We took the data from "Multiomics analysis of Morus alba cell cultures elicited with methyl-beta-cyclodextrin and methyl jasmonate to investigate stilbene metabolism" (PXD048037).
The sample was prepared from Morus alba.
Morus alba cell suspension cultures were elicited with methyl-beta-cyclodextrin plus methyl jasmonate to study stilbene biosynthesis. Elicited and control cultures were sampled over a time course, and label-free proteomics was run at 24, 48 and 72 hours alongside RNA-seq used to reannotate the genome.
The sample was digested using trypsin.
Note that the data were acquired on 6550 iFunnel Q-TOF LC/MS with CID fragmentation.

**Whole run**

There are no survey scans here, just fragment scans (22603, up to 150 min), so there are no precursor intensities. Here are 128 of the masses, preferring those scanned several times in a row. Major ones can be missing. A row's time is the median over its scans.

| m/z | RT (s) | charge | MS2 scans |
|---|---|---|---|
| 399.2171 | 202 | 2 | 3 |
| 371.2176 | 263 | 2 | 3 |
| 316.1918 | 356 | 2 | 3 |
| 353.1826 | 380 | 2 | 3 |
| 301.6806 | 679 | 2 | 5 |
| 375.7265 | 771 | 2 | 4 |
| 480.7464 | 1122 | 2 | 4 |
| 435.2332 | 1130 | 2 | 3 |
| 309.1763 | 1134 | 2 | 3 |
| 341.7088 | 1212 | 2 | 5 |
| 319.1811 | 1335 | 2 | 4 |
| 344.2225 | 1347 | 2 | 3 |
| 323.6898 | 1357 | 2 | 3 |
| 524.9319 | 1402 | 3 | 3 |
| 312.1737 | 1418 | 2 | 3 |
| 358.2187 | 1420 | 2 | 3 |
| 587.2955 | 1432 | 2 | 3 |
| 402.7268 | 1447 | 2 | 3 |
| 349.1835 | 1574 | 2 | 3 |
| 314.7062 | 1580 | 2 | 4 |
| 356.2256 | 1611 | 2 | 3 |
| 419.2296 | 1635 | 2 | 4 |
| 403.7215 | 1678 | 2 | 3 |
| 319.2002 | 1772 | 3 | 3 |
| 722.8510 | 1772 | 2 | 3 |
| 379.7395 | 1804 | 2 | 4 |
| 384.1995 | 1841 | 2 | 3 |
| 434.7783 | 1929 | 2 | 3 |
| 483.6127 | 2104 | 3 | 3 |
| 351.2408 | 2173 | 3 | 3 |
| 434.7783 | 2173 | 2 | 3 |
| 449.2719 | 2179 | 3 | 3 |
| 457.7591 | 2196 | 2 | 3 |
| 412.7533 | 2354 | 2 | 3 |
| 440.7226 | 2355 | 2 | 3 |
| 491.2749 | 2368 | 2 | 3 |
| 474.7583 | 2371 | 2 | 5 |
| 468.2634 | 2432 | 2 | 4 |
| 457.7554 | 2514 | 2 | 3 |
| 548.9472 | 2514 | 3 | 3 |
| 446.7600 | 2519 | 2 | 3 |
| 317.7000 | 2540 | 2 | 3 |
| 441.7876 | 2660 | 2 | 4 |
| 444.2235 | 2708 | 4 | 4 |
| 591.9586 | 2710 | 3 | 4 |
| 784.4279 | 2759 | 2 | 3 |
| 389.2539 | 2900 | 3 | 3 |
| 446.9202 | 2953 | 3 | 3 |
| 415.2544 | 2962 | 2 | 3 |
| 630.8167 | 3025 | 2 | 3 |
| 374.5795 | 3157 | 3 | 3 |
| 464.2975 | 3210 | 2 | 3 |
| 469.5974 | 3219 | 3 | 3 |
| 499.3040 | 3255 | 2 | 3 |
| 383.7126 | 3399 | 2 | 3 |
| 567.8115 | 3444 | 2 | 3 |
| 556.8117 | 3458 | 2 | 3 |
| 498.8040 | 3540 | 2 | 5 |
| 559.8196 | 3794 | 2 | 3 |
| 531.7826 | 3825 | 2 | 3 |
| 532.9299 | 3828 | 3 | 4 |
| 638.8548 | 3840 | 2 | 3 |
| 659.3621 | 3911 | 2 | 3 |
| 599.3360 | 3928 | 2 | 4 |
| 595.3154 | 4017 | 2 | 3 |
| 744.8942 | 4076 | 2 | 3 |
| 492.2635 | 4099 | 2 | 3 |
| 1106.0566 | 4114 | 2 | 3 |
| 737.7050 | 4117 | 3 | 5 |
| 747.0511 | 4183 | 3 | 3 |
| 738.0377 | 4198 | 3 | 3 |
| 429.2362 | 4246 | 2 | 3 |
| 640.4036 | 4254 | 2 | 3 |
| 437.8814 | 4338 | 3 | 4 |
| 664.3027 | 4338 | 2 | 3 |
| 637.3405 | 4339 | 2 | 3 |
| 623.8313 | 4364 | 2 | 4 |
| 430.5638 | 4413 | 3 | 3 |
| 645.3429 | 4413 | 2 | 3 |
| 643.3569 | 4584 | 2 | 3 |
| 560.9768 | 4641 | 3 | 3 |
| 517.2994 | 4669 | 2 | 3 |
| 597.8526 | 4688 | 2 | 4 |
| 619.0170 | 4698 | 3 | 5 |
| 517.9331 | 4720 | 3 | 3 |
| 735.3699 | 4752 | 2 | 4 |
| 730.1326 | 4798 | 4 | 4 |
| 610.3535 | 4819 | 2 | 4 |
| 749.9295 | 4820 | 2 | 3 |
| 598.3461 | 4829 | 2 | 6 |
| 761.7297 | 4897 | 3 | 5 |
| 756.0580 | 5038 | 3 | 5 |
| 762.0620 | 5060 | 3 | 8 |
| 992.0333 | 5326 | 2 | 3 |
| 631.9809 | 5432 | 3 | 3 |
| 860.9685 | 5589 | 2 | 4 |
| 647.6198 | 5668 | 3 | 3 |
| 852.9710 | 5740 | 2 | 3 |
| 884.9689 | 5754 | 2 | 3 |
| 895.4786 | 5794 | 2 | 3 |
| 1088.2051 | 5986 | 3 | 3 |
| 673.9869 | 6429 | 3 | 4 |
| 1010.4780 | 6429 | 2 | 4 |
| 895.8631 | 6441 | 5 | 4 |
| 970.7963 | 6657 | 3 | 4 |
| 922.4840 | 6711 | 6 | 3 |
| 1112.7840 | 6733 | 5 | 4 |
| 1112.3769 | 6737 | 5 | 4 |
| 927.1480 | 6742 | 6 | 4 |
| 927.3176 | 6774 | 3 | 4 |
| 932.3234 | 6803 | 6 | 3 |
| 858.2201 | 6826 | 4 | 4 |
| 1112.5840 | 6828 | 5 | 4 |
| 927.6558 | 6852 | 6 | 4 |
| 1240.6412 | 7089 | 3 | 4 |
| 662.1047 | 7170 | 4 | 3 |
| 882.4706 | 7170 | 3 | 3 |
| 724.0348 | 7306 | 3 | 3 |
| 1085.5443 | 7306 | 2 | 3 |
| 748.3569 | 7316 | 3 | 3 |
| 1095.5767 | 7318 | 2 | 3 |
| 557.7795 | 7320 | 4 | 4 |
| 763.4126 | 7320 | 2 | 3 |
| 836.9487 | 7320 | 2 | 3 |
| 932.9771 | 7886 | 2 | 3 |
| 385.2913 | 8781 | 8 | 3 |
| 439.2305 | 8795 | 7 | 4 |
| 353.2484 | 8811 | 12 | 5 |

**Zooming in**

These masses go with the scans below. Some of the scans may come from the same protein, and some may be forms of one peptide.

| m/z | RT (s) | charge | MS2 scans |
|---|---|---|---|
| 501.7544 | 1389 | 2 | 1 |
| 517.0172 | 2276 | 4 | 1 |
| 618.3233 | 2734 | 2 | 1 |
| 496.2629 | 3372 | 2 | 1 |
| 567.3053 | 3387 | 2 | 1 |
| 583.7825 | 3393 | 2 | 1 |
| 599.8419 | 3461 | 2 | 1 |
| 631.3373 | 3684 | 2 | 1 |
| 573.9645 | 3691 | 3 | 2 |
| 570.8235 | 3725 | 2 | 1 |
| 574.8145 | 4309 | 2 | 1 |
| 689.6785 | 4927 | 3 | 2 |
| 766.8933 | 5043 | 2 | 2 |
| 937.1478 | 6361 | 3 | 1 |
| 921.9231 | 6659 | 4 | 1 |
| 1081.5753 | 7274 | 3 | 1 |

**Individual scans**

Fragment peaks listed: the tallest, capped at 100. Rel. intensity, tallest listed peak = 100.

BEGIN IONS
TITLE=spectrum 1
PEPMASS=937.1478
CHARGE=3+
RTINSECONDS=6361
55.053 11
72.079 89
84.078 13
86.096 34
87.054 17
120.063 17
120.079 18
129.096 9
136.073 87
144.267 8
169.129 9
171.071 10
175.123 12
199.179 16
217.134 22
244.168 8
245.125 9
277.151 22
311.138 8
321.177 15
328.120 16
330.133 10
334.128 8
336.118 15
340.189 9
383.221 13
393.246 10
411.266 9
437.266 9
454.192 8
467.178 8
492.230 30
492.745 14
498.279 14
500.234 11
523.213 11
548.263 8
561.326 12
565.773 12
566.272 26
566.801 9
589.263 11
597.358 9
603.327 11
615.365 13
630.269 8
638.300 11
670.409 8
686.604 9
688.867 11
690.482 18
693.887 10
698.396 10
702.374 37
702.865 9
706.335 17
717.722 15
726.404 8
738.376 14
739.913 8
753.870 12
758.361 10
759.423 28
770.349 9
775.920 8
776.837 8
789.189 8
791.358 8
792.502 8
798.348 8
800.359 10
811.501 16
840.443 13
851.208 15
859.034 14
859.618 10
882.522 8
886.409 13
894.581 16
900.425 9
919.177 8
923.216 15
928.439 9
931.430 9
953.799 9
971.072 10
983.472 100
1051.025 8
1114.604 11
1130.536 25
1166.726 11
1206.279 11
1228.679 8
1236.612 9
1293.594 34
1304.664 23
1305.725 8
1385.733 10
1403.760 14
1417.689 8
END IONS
Matches: {"LLSSPVTLASYGDVLYFPSYDTVSSK": "probable, 90%"}
Protein: Complex III subunit II (a-MPP, Q948V5, Morus alba)
Assigned peaks:
* 321.177 = y3
* 886.409 = y8
* 983.472 = y9
* 492.230 = y9^2
* 1130.536 = y10
* 565.773 = y10^2
* 1293.594 = y11
* 597.358 = b6
* 698.396 = b7
* 811.501 = b8
* 882.522 = b9
* 1304.664 = b13
* 1403.760 = b14
* 638.300 = y11-18^2
* 1114.604 = b11-18
* 1385.733 = b14-18
* 199.179 = a2
* 670.409 = a7
* 336.118 = int YGD
* 467.178 = int SYDT
* 72.079 = immonium V
* 86.096 = immonium L/I
* 120.079 = immonium F
* 136.073 = immonium Y

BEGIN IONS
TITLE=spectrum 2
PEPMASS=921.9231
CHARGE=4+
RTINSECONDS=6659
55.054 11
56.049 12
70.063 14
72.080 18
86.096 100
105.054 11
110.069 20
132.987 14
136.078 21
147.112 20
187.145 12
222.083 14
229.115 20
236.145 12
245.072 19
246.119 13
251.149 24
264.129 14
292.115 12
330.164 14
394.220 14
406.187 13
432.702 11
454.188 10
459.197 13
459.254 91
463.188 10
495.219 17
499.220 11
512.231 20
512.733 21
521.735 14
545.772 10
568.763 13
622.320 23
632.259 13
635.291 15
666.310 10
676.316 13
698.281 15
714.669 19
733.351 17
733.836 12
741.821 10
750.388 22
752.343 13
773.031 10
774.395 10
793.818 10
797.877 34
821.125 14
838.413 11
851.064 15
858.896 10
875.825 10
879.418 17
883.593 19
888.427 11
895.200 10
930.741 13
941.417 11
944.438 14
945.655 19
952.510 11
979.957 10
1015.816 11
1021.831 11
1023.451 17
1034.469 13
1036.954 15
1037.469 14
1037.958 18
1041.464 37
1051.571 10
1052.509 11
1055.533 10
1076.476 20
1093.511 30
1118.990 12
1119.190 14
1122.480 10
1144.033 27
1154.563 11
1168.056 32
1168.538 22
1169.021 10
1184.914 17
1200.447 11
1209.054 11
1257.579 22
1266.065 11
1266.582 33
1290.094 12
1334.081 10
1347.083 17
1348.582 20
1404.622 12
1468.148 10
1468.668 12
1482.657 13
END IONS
Matches: {"TALHDC[+57.0215]LETIDETLDELHEVQDDLEQYPNTK": "secure, 99%"}
Protein: Pectinesterase (L484_017990, W9R269, Morus notabilis)
Assigned peaks:
* 147.112 = y1
* 459.254 = y4
* 622.320 = y5
* 750.388 = y6
* 879.418 = y7
* 1036.954 = y17^2
* 1093.511 = y18^2
* 1144.033 = y19^2
* 1266.065 = y21^2
* 698.281 = b6
* 406.187 = b7^2
* 1041.464 = b9
* 1154.563 = b10
* 635.291 = b11^2
* 1168.056 = b20^2
* 1347.083 = b23^2
* 1468.148 = b25^2
* 733.351 = y6-17
* 1257.579 = y21-17^2
* 1023.451 = b9-18
* 512.231 = b9-18^2
* 568.763 = b10-18^2
* 797.877 = b14-18^2
* 251.149 = int LH
* 330.164 = int TID
* 495.219 = int DELH
* 70.063 = immonium P
* 72.080 = immonium V
* 86.096 = immonium L/I
* 110.069 = immonium H
* 136.078 = immonium Y
* 512.733 = b9-18^2 iso1

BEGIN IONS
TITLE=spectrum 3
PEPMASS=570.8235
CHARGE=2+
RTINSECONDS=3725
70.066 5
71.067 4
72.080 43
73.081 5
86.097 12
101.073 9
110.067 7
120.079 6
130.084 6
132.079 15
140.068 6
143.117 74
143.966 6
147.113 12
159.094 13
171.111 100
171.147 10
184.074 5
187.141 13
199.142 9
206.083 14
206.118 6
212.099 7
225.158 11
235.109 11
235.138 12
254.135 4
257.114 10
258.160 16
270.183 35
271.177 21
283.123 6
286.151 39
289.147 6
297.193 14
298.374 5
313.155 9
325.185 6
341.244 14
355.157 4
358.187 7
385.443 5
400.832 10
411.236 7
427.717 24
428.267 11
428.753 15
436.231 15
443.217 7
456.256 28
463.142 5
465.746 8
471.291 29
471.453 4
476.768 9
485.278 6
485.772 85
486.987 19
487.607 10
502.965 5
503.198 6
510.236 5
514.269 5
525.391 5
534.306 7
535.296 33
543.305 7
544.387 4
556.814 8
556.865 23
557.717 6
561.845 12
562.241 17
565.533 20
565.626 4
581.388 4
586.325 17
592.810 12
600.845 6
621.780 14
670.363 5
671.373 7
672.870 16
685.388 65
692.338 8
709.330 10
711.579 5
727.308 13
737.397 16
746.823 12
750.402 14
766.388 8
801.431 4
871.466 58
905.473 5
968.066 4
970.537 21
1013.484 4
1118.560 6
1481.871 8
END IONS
Matches: unidentified

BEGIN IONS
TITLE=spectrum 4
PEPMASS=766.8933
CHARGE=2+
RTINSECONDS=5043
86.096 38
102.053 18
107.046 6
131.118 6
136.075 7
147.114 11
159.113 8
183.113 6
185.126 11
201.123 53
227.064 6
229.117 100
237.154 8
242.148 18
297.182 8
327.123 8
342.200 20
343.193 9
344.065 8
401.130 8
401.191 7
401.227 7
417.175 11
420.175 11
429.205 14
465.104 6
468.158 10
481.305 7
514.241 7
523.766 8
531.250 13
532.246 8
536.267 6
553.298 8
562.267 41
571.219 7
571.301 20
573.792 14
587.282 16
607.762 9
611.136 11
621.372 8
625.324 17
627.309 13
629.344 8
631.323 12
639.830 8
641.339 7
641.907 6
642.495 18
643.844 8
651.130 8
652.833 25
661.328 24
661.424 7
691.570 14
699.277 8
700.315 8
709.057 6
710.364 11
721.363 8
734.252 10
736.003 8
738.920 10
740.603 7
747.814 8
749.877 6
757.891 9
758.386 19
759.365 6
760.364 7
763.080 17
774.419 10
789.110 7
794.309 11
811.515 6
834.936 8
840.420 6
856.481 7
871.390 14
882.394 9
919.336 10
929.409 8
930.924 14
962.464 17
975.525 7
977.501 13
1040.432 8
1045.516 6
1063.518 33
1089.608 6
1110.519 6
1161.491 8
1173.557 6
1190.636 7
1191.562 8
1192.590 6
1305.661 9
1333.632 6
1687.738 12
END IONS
Matches: {"DILQTGMIVGGWDK": "secure, 99%"}
Protein: Proteasome subunit beta (L484_019878, W9S9W3, Morus notabilis)
Assigned peaks:
* 147.114 = y1
* 562.267 = y5
* 661.328 = y6
* 774.419 = y7
* 962.464 = y9
* 1063.518 = y10
* 1191.562 = y11
* 652.833 = y12^2
* 229.117 = b2
* 342.200 = b3
* 571.301 = b5
* 759.365 = b7
* 1045.516 = y10-18
* 1173.557 = y11-18
* 587.282 = y11-18^2
* 643.844 = y12-18^2
* 553.298 = b5-18
* 201.123 = a2
* 757.891 = p-18^2
* 758.386 = p-17^2
* 343.193 = int LQT
* 86.096 = immonium L/I

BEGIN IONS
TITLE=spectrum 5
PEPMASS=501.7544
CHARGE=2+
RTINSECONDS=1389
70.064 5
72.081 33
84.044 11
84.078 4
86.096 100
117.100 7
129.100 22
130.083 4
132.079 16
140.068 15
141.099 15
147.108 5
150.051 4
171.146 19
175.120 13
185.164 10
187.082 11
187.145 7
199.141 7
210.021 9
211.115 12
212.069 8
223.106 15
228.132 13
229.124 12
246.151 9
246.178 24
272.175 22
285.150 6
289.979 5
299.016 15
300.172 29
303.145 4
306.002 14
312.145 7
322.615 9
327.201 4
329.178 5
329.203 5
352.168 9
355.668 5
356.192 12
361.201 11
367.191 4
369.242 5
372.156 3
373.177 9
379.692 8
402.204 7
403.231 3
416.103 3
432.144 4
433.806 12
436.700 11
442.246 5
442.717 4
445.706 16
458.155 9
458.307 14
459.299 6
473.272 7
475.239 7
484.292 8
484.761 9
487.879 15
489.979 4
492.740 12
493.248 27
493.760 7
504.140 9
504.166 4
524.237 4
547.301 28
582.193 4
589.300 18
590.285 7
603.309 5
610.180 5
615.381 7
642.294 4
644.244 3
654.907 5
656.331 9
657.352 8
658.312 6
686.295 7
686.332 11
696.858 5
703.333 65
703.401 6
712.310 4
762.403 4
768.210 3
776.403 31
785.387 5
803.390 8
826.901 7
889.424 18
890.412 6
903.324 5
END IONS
Matches: {"IWNNNDVK": "favoured, 80%", "LWNIDDAR": "outside chance, 15%"}
Protein: aspartate-semialdehyde dehydrogenase (L484_005522, W9R0S2, Morus notabilis), if the peptide is right
Assigned peaks (best match):
* 246.178 = y2
* 361.201 = y3
* 475.239 = y4
* 589.300 = y5
* 703.333 = y6
* 352.168 = y6^2
* 889.424 = y7
* 300.172 = b2
* 642.294 = b5
* 129.100 = y1-18
* 229.124 = y4-18^2
* 686.295 = y6-17
* 436.700 = y7-17^2
* 272.175 = a2
* 492.740 = p-18^2
* 493.248 = p-17^2
* 72.081 = immonium V
* 86.096 = immonium L/I

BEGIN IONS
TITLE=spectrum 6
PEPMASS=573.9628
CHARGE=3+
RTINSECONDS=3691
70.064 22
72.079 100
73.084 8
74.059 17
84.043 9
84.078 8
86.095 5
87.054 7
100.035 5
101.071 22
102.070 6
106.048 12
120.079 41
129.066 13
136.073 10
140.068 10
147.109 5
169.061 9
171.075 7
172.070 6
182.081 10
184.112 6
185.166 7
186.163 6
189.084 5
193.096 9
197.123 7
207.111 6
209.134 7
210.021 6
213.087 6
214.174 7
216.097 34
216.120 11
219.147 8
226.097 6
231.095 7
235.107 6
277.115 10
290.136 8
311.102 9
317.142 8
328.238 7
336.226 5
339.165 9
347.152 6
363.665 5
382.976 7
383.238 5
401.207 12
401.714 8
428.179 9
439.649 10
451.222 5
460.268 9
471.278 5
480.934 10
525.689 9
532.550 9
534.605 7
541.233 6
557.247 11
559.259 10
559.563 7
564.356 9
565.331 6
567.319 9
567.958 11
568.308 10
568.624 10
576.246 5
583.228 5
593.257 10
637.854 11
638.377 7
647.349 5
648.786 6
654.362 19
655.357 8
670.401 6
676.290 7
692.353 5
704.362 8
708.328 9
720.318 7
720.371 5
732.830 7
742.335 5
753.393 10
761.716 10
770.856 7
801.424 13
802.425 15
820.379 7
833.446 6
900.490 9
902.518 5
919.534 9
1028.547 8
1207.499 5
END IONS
Matches: {"TNTEFVQVFSPSHVK": "secure, 99%"}
Protein: diaminopimelate epimerase (L484_008907, W9REY5, Morus notabilis)
Assigned peaks:
* 74.059 = y1^2
* 383.238 = y3
* 567.319 = y5
* 654.362 = y6
* 801.424 = y7
* 401.207 = y7^2
* 900.490 = y8
* 1028.547 = y9
* 637.854 = y11^2
* 216.097 = b2
* 317.142 = b3
* 593.257 = b5
* 820.379 = b7
* 428.179 = b4-18
* 567.958 = p-18^3
* 70.064 = immonium P
* 72.079 = immonium V
* 84.043 = immonium E-18
* 87.054 = immonium N
* 101.071 = immonium Q
* 120.079 = immonium F
* 73.084 = immonium V iso1

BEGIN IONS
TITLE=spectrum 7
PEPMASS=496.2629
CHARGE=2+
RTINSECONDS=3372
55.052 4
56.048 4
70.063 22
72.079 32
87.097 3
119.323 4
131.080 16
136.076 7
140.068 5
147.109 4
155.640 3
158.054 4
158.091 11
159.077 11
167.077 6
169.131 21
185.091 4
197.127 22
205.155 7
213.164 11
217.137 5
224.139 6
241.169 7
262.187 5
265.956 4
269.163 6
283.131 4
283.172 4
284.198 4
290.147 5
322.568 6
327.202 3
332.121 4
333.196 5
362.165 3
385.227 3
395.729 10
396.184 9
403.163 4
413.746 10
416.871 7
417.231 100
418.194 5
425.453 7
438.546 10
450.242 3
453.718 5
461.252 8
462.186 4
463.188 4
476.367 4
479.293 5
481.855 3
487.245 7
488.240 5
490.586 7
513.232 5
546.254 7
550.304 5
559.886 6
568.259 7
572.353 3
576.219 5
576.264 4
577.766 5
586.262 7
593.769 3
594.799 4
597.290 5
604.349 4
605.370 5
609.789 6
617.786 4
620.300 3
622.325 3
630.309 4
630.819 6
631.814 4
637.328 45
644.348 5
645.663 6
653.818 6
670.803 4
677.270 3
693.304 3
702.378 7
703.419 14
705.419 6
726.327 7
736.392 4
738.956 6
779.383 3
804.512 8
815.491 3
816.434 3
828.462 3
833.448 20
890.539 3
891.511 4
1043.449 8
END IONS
Matches: {"ASPVSFLDR": "secure, 98%"}
Protein: diaminopimelate epimerase (L484_008907, W9REY5, Morus notabilis)
Assigned peaks:
* 290.147 = y2
* 550.304 = y4
* 637.328 = y5
* 736.392 = y6
* 833.448 = y7
* 417.231 = y7^2
* 159.077 = b2
* 702.378 = b7
* 158.091 = y1-17
* 385.227 = y3-18
* 620.300 = y5-17
* 816.434 = y7-17
* 131.080 = a2
* 70.063 = immonium P
* 72.079 = immonium V

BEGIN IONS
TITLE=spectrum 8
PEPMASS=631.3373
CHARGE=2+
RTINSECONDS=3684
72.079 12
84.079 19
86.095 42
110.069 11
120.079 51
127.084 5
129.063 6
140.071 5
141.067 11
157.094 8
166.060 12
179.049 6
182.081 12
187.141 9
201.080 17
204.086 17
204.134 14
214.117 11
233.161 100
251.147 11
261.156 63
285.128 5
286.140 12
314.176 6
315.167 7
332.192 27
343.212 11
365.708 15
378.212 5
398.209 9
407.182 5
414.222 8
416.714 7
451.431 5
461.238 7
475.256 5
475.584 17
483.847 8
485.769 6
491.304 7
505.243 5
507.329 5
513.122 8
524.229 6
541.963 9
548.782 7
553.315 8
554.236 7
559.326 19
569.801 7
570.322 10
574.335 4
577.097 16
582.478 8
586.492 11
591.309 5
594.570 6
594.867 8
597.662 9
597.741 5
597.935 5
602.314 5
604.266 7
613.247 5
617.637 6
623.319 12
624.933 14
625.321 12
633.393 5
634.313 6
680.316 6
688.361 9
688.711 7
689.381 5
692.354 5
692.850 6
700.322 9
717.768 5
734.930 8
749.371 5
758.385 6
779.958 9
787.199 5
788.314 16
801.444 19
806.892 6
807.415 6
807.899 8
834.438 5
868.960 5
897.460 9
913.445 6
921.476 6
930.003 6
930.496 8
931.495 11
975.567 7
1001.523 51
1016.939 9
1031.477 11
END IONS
Matches: {"FIAELENLQGK": "probable, 90%"}
Protein: diaminopimelate epimerase (L484_008907, W9REY5, Morus notabilis)
Assigned peaks:
* 204.134 = y2
* 559.326 = y5
* 688.361 = y6
* 801.444 = y7
* 1001.523 = y9
* 261.156 = b2
* 332.192 = b3
* 461.238 = b4
* 930.496 = b8
* 315.167 = y3-17
* 913.445 = y8-17
* 233.161 = a2
* 84.079 = immonium K-17
* 86.095 = immonium L/I
* 120.079 = immonium F

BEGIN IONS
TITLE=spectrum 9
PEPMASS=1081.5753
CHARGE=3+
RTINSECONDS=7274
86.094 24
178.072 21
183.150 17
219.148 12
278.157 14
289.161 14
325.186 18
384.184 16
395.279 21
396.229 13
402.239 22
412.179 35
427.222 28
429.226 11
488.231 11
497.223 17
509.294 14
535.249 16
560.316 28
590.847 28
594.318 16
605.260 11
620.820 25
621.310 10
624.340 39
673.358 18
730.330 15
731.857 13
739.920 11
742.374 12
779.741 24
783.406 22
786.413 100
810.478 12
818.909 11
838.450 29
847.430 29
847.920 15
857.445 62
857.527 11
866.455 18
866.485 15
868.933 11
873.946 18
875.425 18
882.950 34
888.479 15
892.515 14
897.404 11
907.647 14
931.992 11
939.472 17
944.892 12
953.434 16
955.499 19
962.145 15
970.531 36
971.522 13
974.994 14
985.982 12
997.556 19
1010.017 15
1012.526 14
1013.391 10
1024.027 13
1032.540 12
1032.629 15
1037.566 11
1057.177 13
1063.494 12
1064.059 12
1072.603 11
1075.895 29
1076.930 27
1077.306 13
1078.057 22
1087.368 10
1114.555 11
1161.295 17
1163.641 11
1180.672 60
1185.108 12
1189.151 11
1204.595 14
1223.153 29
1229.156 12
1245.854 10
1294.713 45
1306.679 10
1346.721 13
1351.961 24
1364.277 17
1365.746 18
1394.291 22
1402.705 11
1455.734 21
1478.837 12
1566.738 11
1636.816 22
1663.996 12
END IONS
Matches: {"NPEALVLEAIHSAGYAGALANPLLAPESAINR": "secure, 99%"}
Protein: Complex III subunit II (a-MPP, Q948V5, Morus alba)
Assigned peaks:
* 289.161 = y2
* 402.239 = y3
* 560.316 = y5
* 786.413 = y7
* 857.445 = y8
* 429.226 = y8^2
* 970.531 = y9
* 1180.672 = y11
* 590.847 = y11^2
* 1294.713 = y12
* 1365.746 = y13
* 1478.837 = y14
* 739.920 = y14^2
* 1189.151 = y24^2
* 412.179 = b4
* 624.340 = b6
* 866.455 = b8
* 594.318 = b11^2
* 673.358 = b13^2
* 1402.705 = b14
* 783.406 = b15^2
* 1636.816 = b16
* 818.909 = b16^2
* 847.430 = b17^2
* 882.950 = b18^2
* 974.994 = b20^2
* 1229.156 = b25^2
* 1163.641 = y11-17
* 873.946 = b18-18^2
* 1185.108 = b24-17^2
* 384.184 = a4
* 1075.895 = p-17^3
* 325.186 = int NPL
* 86.094 = immonium L/I

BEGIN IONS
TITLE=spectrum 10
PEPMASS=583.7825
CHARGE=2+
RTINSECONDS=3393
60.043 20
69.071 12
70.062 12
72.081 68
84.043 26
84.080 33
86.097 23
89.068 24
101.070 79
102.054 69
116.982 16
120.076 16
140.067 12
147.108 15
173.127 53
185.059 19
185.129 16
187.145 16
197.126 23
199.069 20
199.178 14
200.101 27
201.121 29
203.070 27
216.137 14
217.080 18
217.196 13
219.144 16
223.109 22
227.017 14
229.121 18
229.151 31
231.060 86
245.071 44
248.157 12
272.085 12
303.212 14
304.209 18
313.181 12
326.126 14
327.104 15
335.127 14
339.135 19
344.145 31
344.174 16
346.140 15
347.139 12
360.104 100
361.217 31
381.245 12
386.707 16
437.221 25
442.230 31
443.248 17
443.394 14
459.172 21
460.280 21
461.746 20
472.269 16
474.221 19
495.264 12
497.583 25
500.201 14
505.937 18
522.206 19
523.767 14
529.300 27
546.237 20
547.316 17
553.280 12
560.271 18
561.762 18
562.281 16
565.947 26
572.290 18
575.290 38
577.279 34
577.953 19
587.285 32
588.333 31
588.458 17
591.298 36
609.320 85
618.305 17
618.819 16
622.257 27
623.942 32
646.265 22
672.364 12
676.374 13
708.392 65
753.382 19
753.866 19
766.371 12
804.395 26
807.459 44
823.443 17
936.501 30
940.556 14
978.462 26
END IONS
Matches: {"DDEVVDFVTK": "secure, 99%"}
Protein: Inosine-5'-monophosphate dehydrogenase (L484_019247, W9RD41, Morus notabilis)
Assigned peaks:
* 248.157 = y2
* 609.320 = y5
* 708.392 = y6
* 807.459 = y7
* 936.501 = y8
* 231.060 = b2
* 360.104 = b3
* 459.172 = b4
* 344.145 = int DEV
* 72.081 = immonium V
* 84.043 = immonium E-18
* 84.080 = immonium K-17
* 102.054 = immonium E

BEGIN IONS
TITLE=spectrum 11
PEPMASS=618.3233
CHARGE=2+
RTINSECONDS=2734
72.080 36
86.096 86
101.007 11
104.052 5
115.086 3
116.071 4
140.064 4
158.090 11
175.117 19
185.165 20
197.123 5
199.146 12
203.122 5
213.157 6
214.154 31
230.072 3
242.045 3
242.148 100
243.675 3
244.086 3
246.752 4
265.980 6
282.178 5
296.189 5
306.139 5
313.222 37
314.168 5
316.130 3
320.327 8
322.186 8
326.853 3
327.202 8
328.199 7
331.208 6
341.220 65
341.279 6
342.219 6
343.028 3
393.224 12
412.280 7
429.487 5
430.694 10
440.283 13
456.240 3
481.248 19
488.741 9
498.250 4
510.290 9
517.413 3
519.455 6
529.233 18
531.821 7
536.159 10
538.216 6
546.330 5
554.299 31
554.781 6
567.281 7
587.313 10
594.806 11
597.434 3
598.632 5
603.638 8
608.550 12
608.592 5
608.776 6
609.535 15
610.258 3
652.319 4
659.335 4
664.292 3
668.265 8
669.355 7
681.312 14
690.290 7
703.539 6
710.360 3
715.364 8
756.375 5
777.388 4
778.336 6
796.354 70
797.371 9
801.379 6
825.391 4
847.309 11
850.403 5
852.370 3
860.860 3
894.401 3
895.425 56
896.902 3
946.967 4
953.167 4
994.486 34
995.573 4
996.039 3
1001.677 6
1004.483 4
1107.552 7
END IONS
Matches: {"GAIVVDNSSAFR": "secure, 99%"}
Protein: aspartate-semialdehyde dehydrogenase (L484_005522, W9R0S2, Morus notabilis)
Assigned peaks:
* 175.117 = y1
* 322.186 = y2
* 393.224 = y3
* 567.281 = y5
* 796.354 = y7
* 895.425 = y8
* 994.486 = y9
* 1107.552 = y10
* 554.299 = y10^2
* 242.148 = b3
* 341.220 = b4
* 440.283 = b5
* 669.355 = b7
* 756.375 = b8
* 158.090 = y1-17
* 664.292 = y6-17
* 778.336 = y7-18
* 488.741 = y9-18^2
* 652.319 = b7-17
* 825.391 = b9-18
* 214.154 = a3
* 313.222 = a4
* 185.165 = int IV-28
* 213.157 = int IV
* 314.168 = int VVD
* 72.080 = immonium V
* 86.096 = immonium L/I

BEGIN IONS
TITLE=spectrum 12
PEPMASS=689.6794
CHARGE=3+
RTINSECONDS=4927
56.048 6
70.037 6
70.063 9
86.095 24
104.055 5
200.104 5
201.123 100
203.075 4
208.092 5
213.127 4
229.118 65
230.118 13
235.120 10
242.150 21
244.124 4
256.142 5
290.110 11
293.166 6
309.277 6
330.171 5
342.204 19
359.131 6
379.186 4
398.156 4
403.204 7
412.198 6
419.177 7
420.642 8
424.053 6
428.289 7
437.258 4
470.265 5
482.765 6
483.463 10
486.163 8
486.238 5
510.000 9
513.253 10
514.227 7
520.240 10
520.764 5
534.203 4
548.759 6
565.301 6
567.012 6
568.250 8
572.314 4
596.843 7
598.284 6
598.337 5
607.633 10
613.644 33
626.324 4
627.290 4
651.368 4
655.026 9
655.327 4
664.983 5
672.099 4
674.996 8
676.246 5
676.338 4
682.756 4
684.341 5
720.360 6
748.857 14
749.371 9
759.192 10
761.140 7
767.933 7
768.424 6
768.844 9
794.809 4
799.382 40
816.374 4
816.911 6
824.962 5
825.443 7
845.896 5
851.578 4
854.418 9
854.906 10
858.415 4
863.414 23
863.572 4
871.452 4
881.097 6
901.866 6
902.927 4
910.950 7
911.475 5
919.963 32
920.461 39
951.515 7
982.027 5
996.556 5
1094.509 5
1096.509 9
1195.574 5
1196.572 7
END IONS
Against scan 4, the neutral mass is about 534.24 Da heavier. Shared peaks include that scan's b2 and b3. Moved by the same mass, divided by the ion's charge: that scan's y5 to 1096.509 (y10 here), y6 to 1195.574 (y11 here), y12^2 to 919.963 (y17^2 here).
Matches: {"DILQTGMIVGGWDKYEGGK": "probable, 90%"}
Protein: Proteasome subunit beta (L484_019878, W9S9W3, Morus notabilis)
Assigned peaks:
* 520.240 = y9^2
* 1096.509 = y10
* 548.759 = y10^2
* 1195.574 = y11
* 598.284 = y11^2
* 720.360 = y13^2
* 748.857 = y14^2
* 799.382 = y15^2
* 863.414 = y16^2
* 919.963 = y17^2
* 613.644 = y17^3
* 229.118 = b2
* 342.204 = b3
* 470.265 = b4
* 854.418 = y16-18^2
* 854.906 = y16-17^2
* 910.950 = y17-18^2
* 749.371 = b14-17^2
* 201.123 = a2
* 242.150 = int LQ
* 403.204 = int TGMI
* 86.095 = immonium L/I
* 104.055 = immonium M
* 920.461 = y17^2 iso1
* 1196.572 = y11 iso1

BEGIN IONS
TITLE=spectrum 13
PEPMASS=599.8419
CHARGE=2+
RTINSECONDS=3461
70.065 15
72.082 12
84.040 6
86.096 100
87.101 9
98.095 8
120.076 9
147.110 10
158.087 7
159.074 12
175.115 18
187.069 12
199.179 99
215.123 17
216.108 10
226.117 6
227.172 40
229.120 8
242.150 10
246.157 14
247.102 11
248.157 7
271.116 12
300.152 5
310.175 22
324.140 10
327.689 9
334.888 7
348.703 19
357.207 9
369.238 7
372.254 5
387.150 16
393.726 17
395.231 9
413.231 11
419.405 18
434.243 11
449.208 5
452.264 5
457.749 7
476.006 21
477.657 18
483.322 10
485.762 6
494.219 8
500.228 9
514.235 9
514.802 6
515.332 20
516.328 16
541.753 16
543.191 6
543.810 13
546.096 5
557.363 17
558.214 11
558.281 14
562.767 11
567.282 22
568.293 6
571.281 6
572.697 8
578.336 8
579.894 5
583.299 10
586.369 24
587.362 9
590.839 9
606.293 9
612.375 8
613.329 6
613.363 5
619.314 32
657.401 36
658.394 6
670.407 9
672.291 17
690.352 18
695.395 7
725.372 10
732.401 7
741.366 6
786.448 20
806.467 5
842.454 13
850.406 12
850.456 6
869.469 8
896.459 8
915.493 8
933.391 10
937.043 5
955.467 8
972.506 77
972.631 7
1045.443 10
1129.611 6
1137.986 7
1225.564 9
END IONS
Matches: {"LLGEEAAGLVAR": "secure, 99%"}
Protein: Heat shock 70 kDa protein 17 (L484_017703, W9SM97, Morus notabilis)
Assigned peaks:
* 175.115 = y1
* 246.157 = y2
* 515.332 = y5
* 586.369 = y6
* 657.401 = y7
* 786.448 = y8
* 393.726 = y8^2
* 915.493 = y9
* 972.506 = y10
* 227.172 = b2
* 413.231 = b4
* 613.329 = b6
* 741.366 = b8
* 955.467 = y10-17
* 395.231 = b4-18
* 199.179 = a2
* 590.839 = p-18^2
* 242.150 = int AGL
* 300.152 = int LGE
* 387.150 = int GEEA
* 72.082 = immonium V
* 86.096 = immonium L/I

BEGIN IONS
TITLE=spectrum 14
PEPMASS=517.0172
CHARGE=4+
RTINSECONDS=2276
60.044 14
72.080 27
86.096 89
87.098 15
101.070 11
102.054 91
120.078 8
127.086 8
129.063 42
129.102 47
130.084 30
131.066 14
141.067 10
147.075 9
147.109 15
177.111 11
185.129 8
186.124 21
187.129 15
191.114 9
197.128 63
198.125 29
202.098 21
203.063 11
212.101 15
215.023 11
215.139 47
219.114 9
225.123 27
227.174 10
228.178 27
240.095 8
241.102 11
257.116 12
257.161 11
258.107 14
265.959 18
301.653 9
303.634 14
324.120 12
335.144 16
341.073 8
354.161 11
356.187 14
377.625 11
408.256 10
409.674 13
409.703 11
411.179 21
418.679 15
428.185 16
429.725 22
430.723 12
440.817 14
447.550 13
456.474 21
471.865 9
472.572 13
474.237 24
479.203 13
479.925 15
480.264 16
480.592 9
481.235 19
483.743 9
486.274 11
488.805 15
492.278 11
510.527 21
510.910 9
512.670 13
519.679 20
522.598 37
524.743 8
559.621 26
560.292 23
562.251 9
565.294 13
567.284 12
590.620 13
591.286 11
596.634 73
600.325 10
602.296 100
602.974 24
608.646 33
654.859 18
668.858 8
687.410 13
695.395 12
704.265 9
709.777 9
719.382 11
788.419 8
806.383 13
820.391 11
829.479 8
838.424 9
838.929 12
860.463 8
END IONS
Matches: {"ELEQQTHEVLAGKPPTC[+57.0215]K": "probable, 90%"}
Protein: aspartate-semialdehyde dehydrogenase (L484_005522, W9R0S2, Morus notabilis)
Assigned peaks:
* 602.296 = y5
* 301.653 = y5^2
* 429.725 = y8^2
* 486.274 = y9^2
* 600.325 = y11^2
* 668.858 = y12^2
* 719.382 = y13^2
* 479.925 = y13^3
* 565.294 = y15^3
* 129.102 = y1-18
* 130.084 = y1-17
* 838.424 = y15-18^2
* 838.929 = y15-17^2
* 225.123 = b2-18
* 354.161 = b3-18
* 102.054 = a1
* 215.139 = a2
* 257.161 = int AGK
* 72.080 = immonium V
* 86.096 = immonium L/I
* 101.070 = immonium Q
* 87.098 = immonium L/I iso1
* 480.264 = y13^3 iso1

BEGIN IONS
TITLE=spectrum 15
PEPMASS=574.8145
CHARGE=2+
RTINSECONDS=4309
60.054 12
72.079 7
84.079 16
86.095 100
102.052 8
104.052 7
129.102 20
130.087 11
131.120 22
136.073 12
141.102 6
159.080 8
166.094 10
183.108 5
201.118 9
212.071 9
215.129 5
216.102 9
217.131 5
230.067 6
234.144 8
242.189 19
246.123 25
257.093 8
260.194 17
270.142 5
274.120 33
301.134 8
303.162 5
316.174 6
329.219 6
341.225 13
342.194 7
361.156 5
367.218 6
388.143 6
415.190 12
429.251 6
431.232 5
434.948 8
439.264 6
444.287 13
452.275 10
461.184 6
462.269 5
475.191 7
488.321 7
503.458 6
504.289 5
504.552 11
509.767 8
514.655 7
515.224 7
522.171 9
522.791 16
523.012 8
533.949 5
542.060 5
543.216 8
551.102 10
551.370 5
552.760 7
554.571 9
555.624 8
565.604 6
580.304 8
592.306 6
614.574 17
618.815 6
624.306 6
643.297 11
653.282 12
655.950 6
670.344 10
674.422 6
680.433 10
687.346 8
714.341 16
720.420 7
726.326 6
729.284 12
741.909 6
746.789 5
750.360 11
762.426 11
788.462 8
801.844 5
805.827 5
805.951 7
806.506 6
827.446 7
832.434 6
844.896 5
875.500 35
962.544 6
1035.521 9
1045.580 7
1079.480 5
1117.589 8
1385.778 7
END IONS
Matches: {"LC[+57.0215]SNVLAMIK": "secure, 99%"}
Protein: Pectinesterase (L484_017990, W9R269, Morus notabilis)
Assigned peaks:
* 260.194 = y2
* 462.269 = y4
* 674.422 = y6
* 788.462 = y7
* 875.500 = y8
* 1035.521 = y9
* 274.120 = b2
* 361.156 = b3
* 475.191 = b4
* 687.346 = b6
* 129.102 = y1-18
* 130.087 = y1-17
* 429.251 = y8-18^2
* 246.123 = a2
* 72.079 = immonium V
* 84.079 = immonium K-17
* 86.095 = immonium L/I
* 104.052 = immonium M

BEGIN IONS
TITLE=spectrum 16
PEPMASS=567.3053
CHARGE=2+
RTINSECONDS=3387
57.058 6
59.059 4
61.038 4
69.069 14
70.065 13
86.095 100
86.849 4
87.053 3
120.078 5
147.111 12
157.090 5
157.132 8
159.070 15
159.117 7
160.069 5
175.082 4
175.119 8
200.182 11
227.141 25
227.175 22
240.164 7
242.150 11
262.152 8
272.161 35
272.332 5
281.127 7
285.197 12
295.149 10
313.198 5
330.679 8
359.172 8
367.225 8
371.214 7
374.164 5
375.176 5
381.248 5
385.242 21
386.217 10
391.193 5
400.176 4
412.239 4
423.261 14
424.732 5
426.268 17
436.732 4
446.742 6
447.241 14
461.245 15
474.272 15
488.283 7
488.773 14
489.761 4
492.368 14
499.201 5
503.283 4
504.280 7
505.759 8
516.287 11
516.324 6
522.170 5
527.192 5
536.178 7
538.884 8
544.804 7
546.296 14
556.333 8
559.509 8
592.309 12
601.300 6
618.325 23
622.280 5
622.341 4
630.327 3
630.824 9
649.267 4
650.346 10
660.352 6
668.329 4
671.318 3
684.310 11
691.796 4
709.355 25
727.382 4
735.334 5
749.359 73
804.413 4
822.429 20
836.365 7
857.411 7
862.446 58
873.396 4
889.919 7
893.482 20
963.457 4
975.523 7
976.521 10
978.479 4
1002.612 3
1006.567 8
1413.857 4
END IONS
Matches: {"SAILMNLESR": "secure, 99%"}
Protein: Complex III subunit II (a-MPP, Q948V5, Morus alba)
Assigned peaks:
* 175.119 = y1
* 262.152 = y2
* 391.193 = y3
* 504.280 = y4
* 618.325 = y5
* 749.359 = y6
* 862.446 = y7
* 975.523 = y8
* 272.161 = b3
* 385.242 = b4
* 516.287 = b5
* 630.327 = b6
* 374.164 = y3-17
* 601.300 = y5-17
* 359.172 = int LMN
* 86.095 = immonium L/I

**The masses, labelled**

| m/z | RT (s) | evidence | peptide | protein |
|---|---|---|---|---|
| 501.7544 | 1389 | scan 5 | IWNNNDVK (uncertain) | aspartate-semialdehyde dehydrogenase (W9R0S2), if the peptide is right |
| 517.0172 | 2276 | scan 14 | ELEQQTHEVLAGKPPTC[+57.0215]K | aspartate-semialdehyde dehydrogenase (W9R0S2) |
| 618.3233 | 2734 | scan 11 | GAIVVDNSSAFR | aspartate-semialdehyde dehydrogenase (W9R0S2) |
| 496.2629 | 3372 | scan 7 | ASPVSFLDR | diaminopimelate epimerase (W9REY5) |
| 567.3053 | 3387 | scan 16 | SAILMNLESR | a-MPP |
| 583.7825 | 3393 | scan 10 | DDEVVDFVTK | Inosine-5'-monophosphate dehydrogenase (W9RD41) |
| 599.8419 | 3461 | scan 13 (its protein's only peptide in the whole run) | LLGEEAAGLVAR | Heat shock 70 kDa protein 17 (W9SM97) (rests on one peptide) |
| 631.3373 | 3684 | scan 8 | FIAELENLQGK | diaminopimelate epimerase (W9REY5) |
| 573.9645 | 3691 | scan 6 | TNTEFVQVFSPSHVK | diaminopimelate epimerase (W9REY5) |
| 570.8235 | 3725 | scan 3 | unlabelled | - |
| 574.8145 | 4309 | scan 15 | LC[+57.0215]SNVLAMIK | Pectinesterase (W9R269) |
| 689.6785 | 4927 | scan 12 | DILQTGMIVGGWDKYEGGK | Proteasome subunit beta (W9S9W3) |
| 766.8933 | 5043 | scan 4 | DILQTGMIVGGWDK | Proteasome subunit beta (W9S9W3) |
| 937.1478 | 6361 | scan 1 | LLSSPVTLASYGDVLYFPSYDTVSSK | a-MPP |
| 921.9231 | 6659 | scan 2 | TALHDC[+57.0215]LETIDETLDELHEVQDDLEQYPNTK | Pectinesterase (W9R269) |
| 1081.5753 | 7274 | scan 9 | NPEALVLEAIHSAGYAGALANPLLAPESAINR | a-MPP |

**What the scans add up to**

- Scans 1, 9 and 16: 3 peptides of Complex III subunit II (a-MPP, Q948V5, Morus alba). These scans cover residues 204-235, 426-435 and 477-502 of its 506 residues.
- Scans 2 and 15: 2 peptides of Pectinesterase (L484_017990, W9R269, Morus notabilis). These scans cover residues 134-164 and 214-223 of its 362 residues.
- Scans 4 and 12: 2 peptides of Proteasome subunit beta (L484_019878, W9S9W3, Morus notabilis). These scans cover residues 108-126 of its 245 residues.
- Scans 6, 7 and 8: 3 peptides of diaminopimelate epimerase (L484_008907, W9REY5, Morus notabilis). These scans cover residues 61-69, 157-167 and 274-288 of its 359 residues.
- Scans 11 and 14: 2 peptides of aspartate-semialdehyde dehydrogenase (L484_005522, W9R0S2, Morus notabilis). These scans cover residues 125-136 and 210-227 of its 376 residues. Scan 5 may belong here too.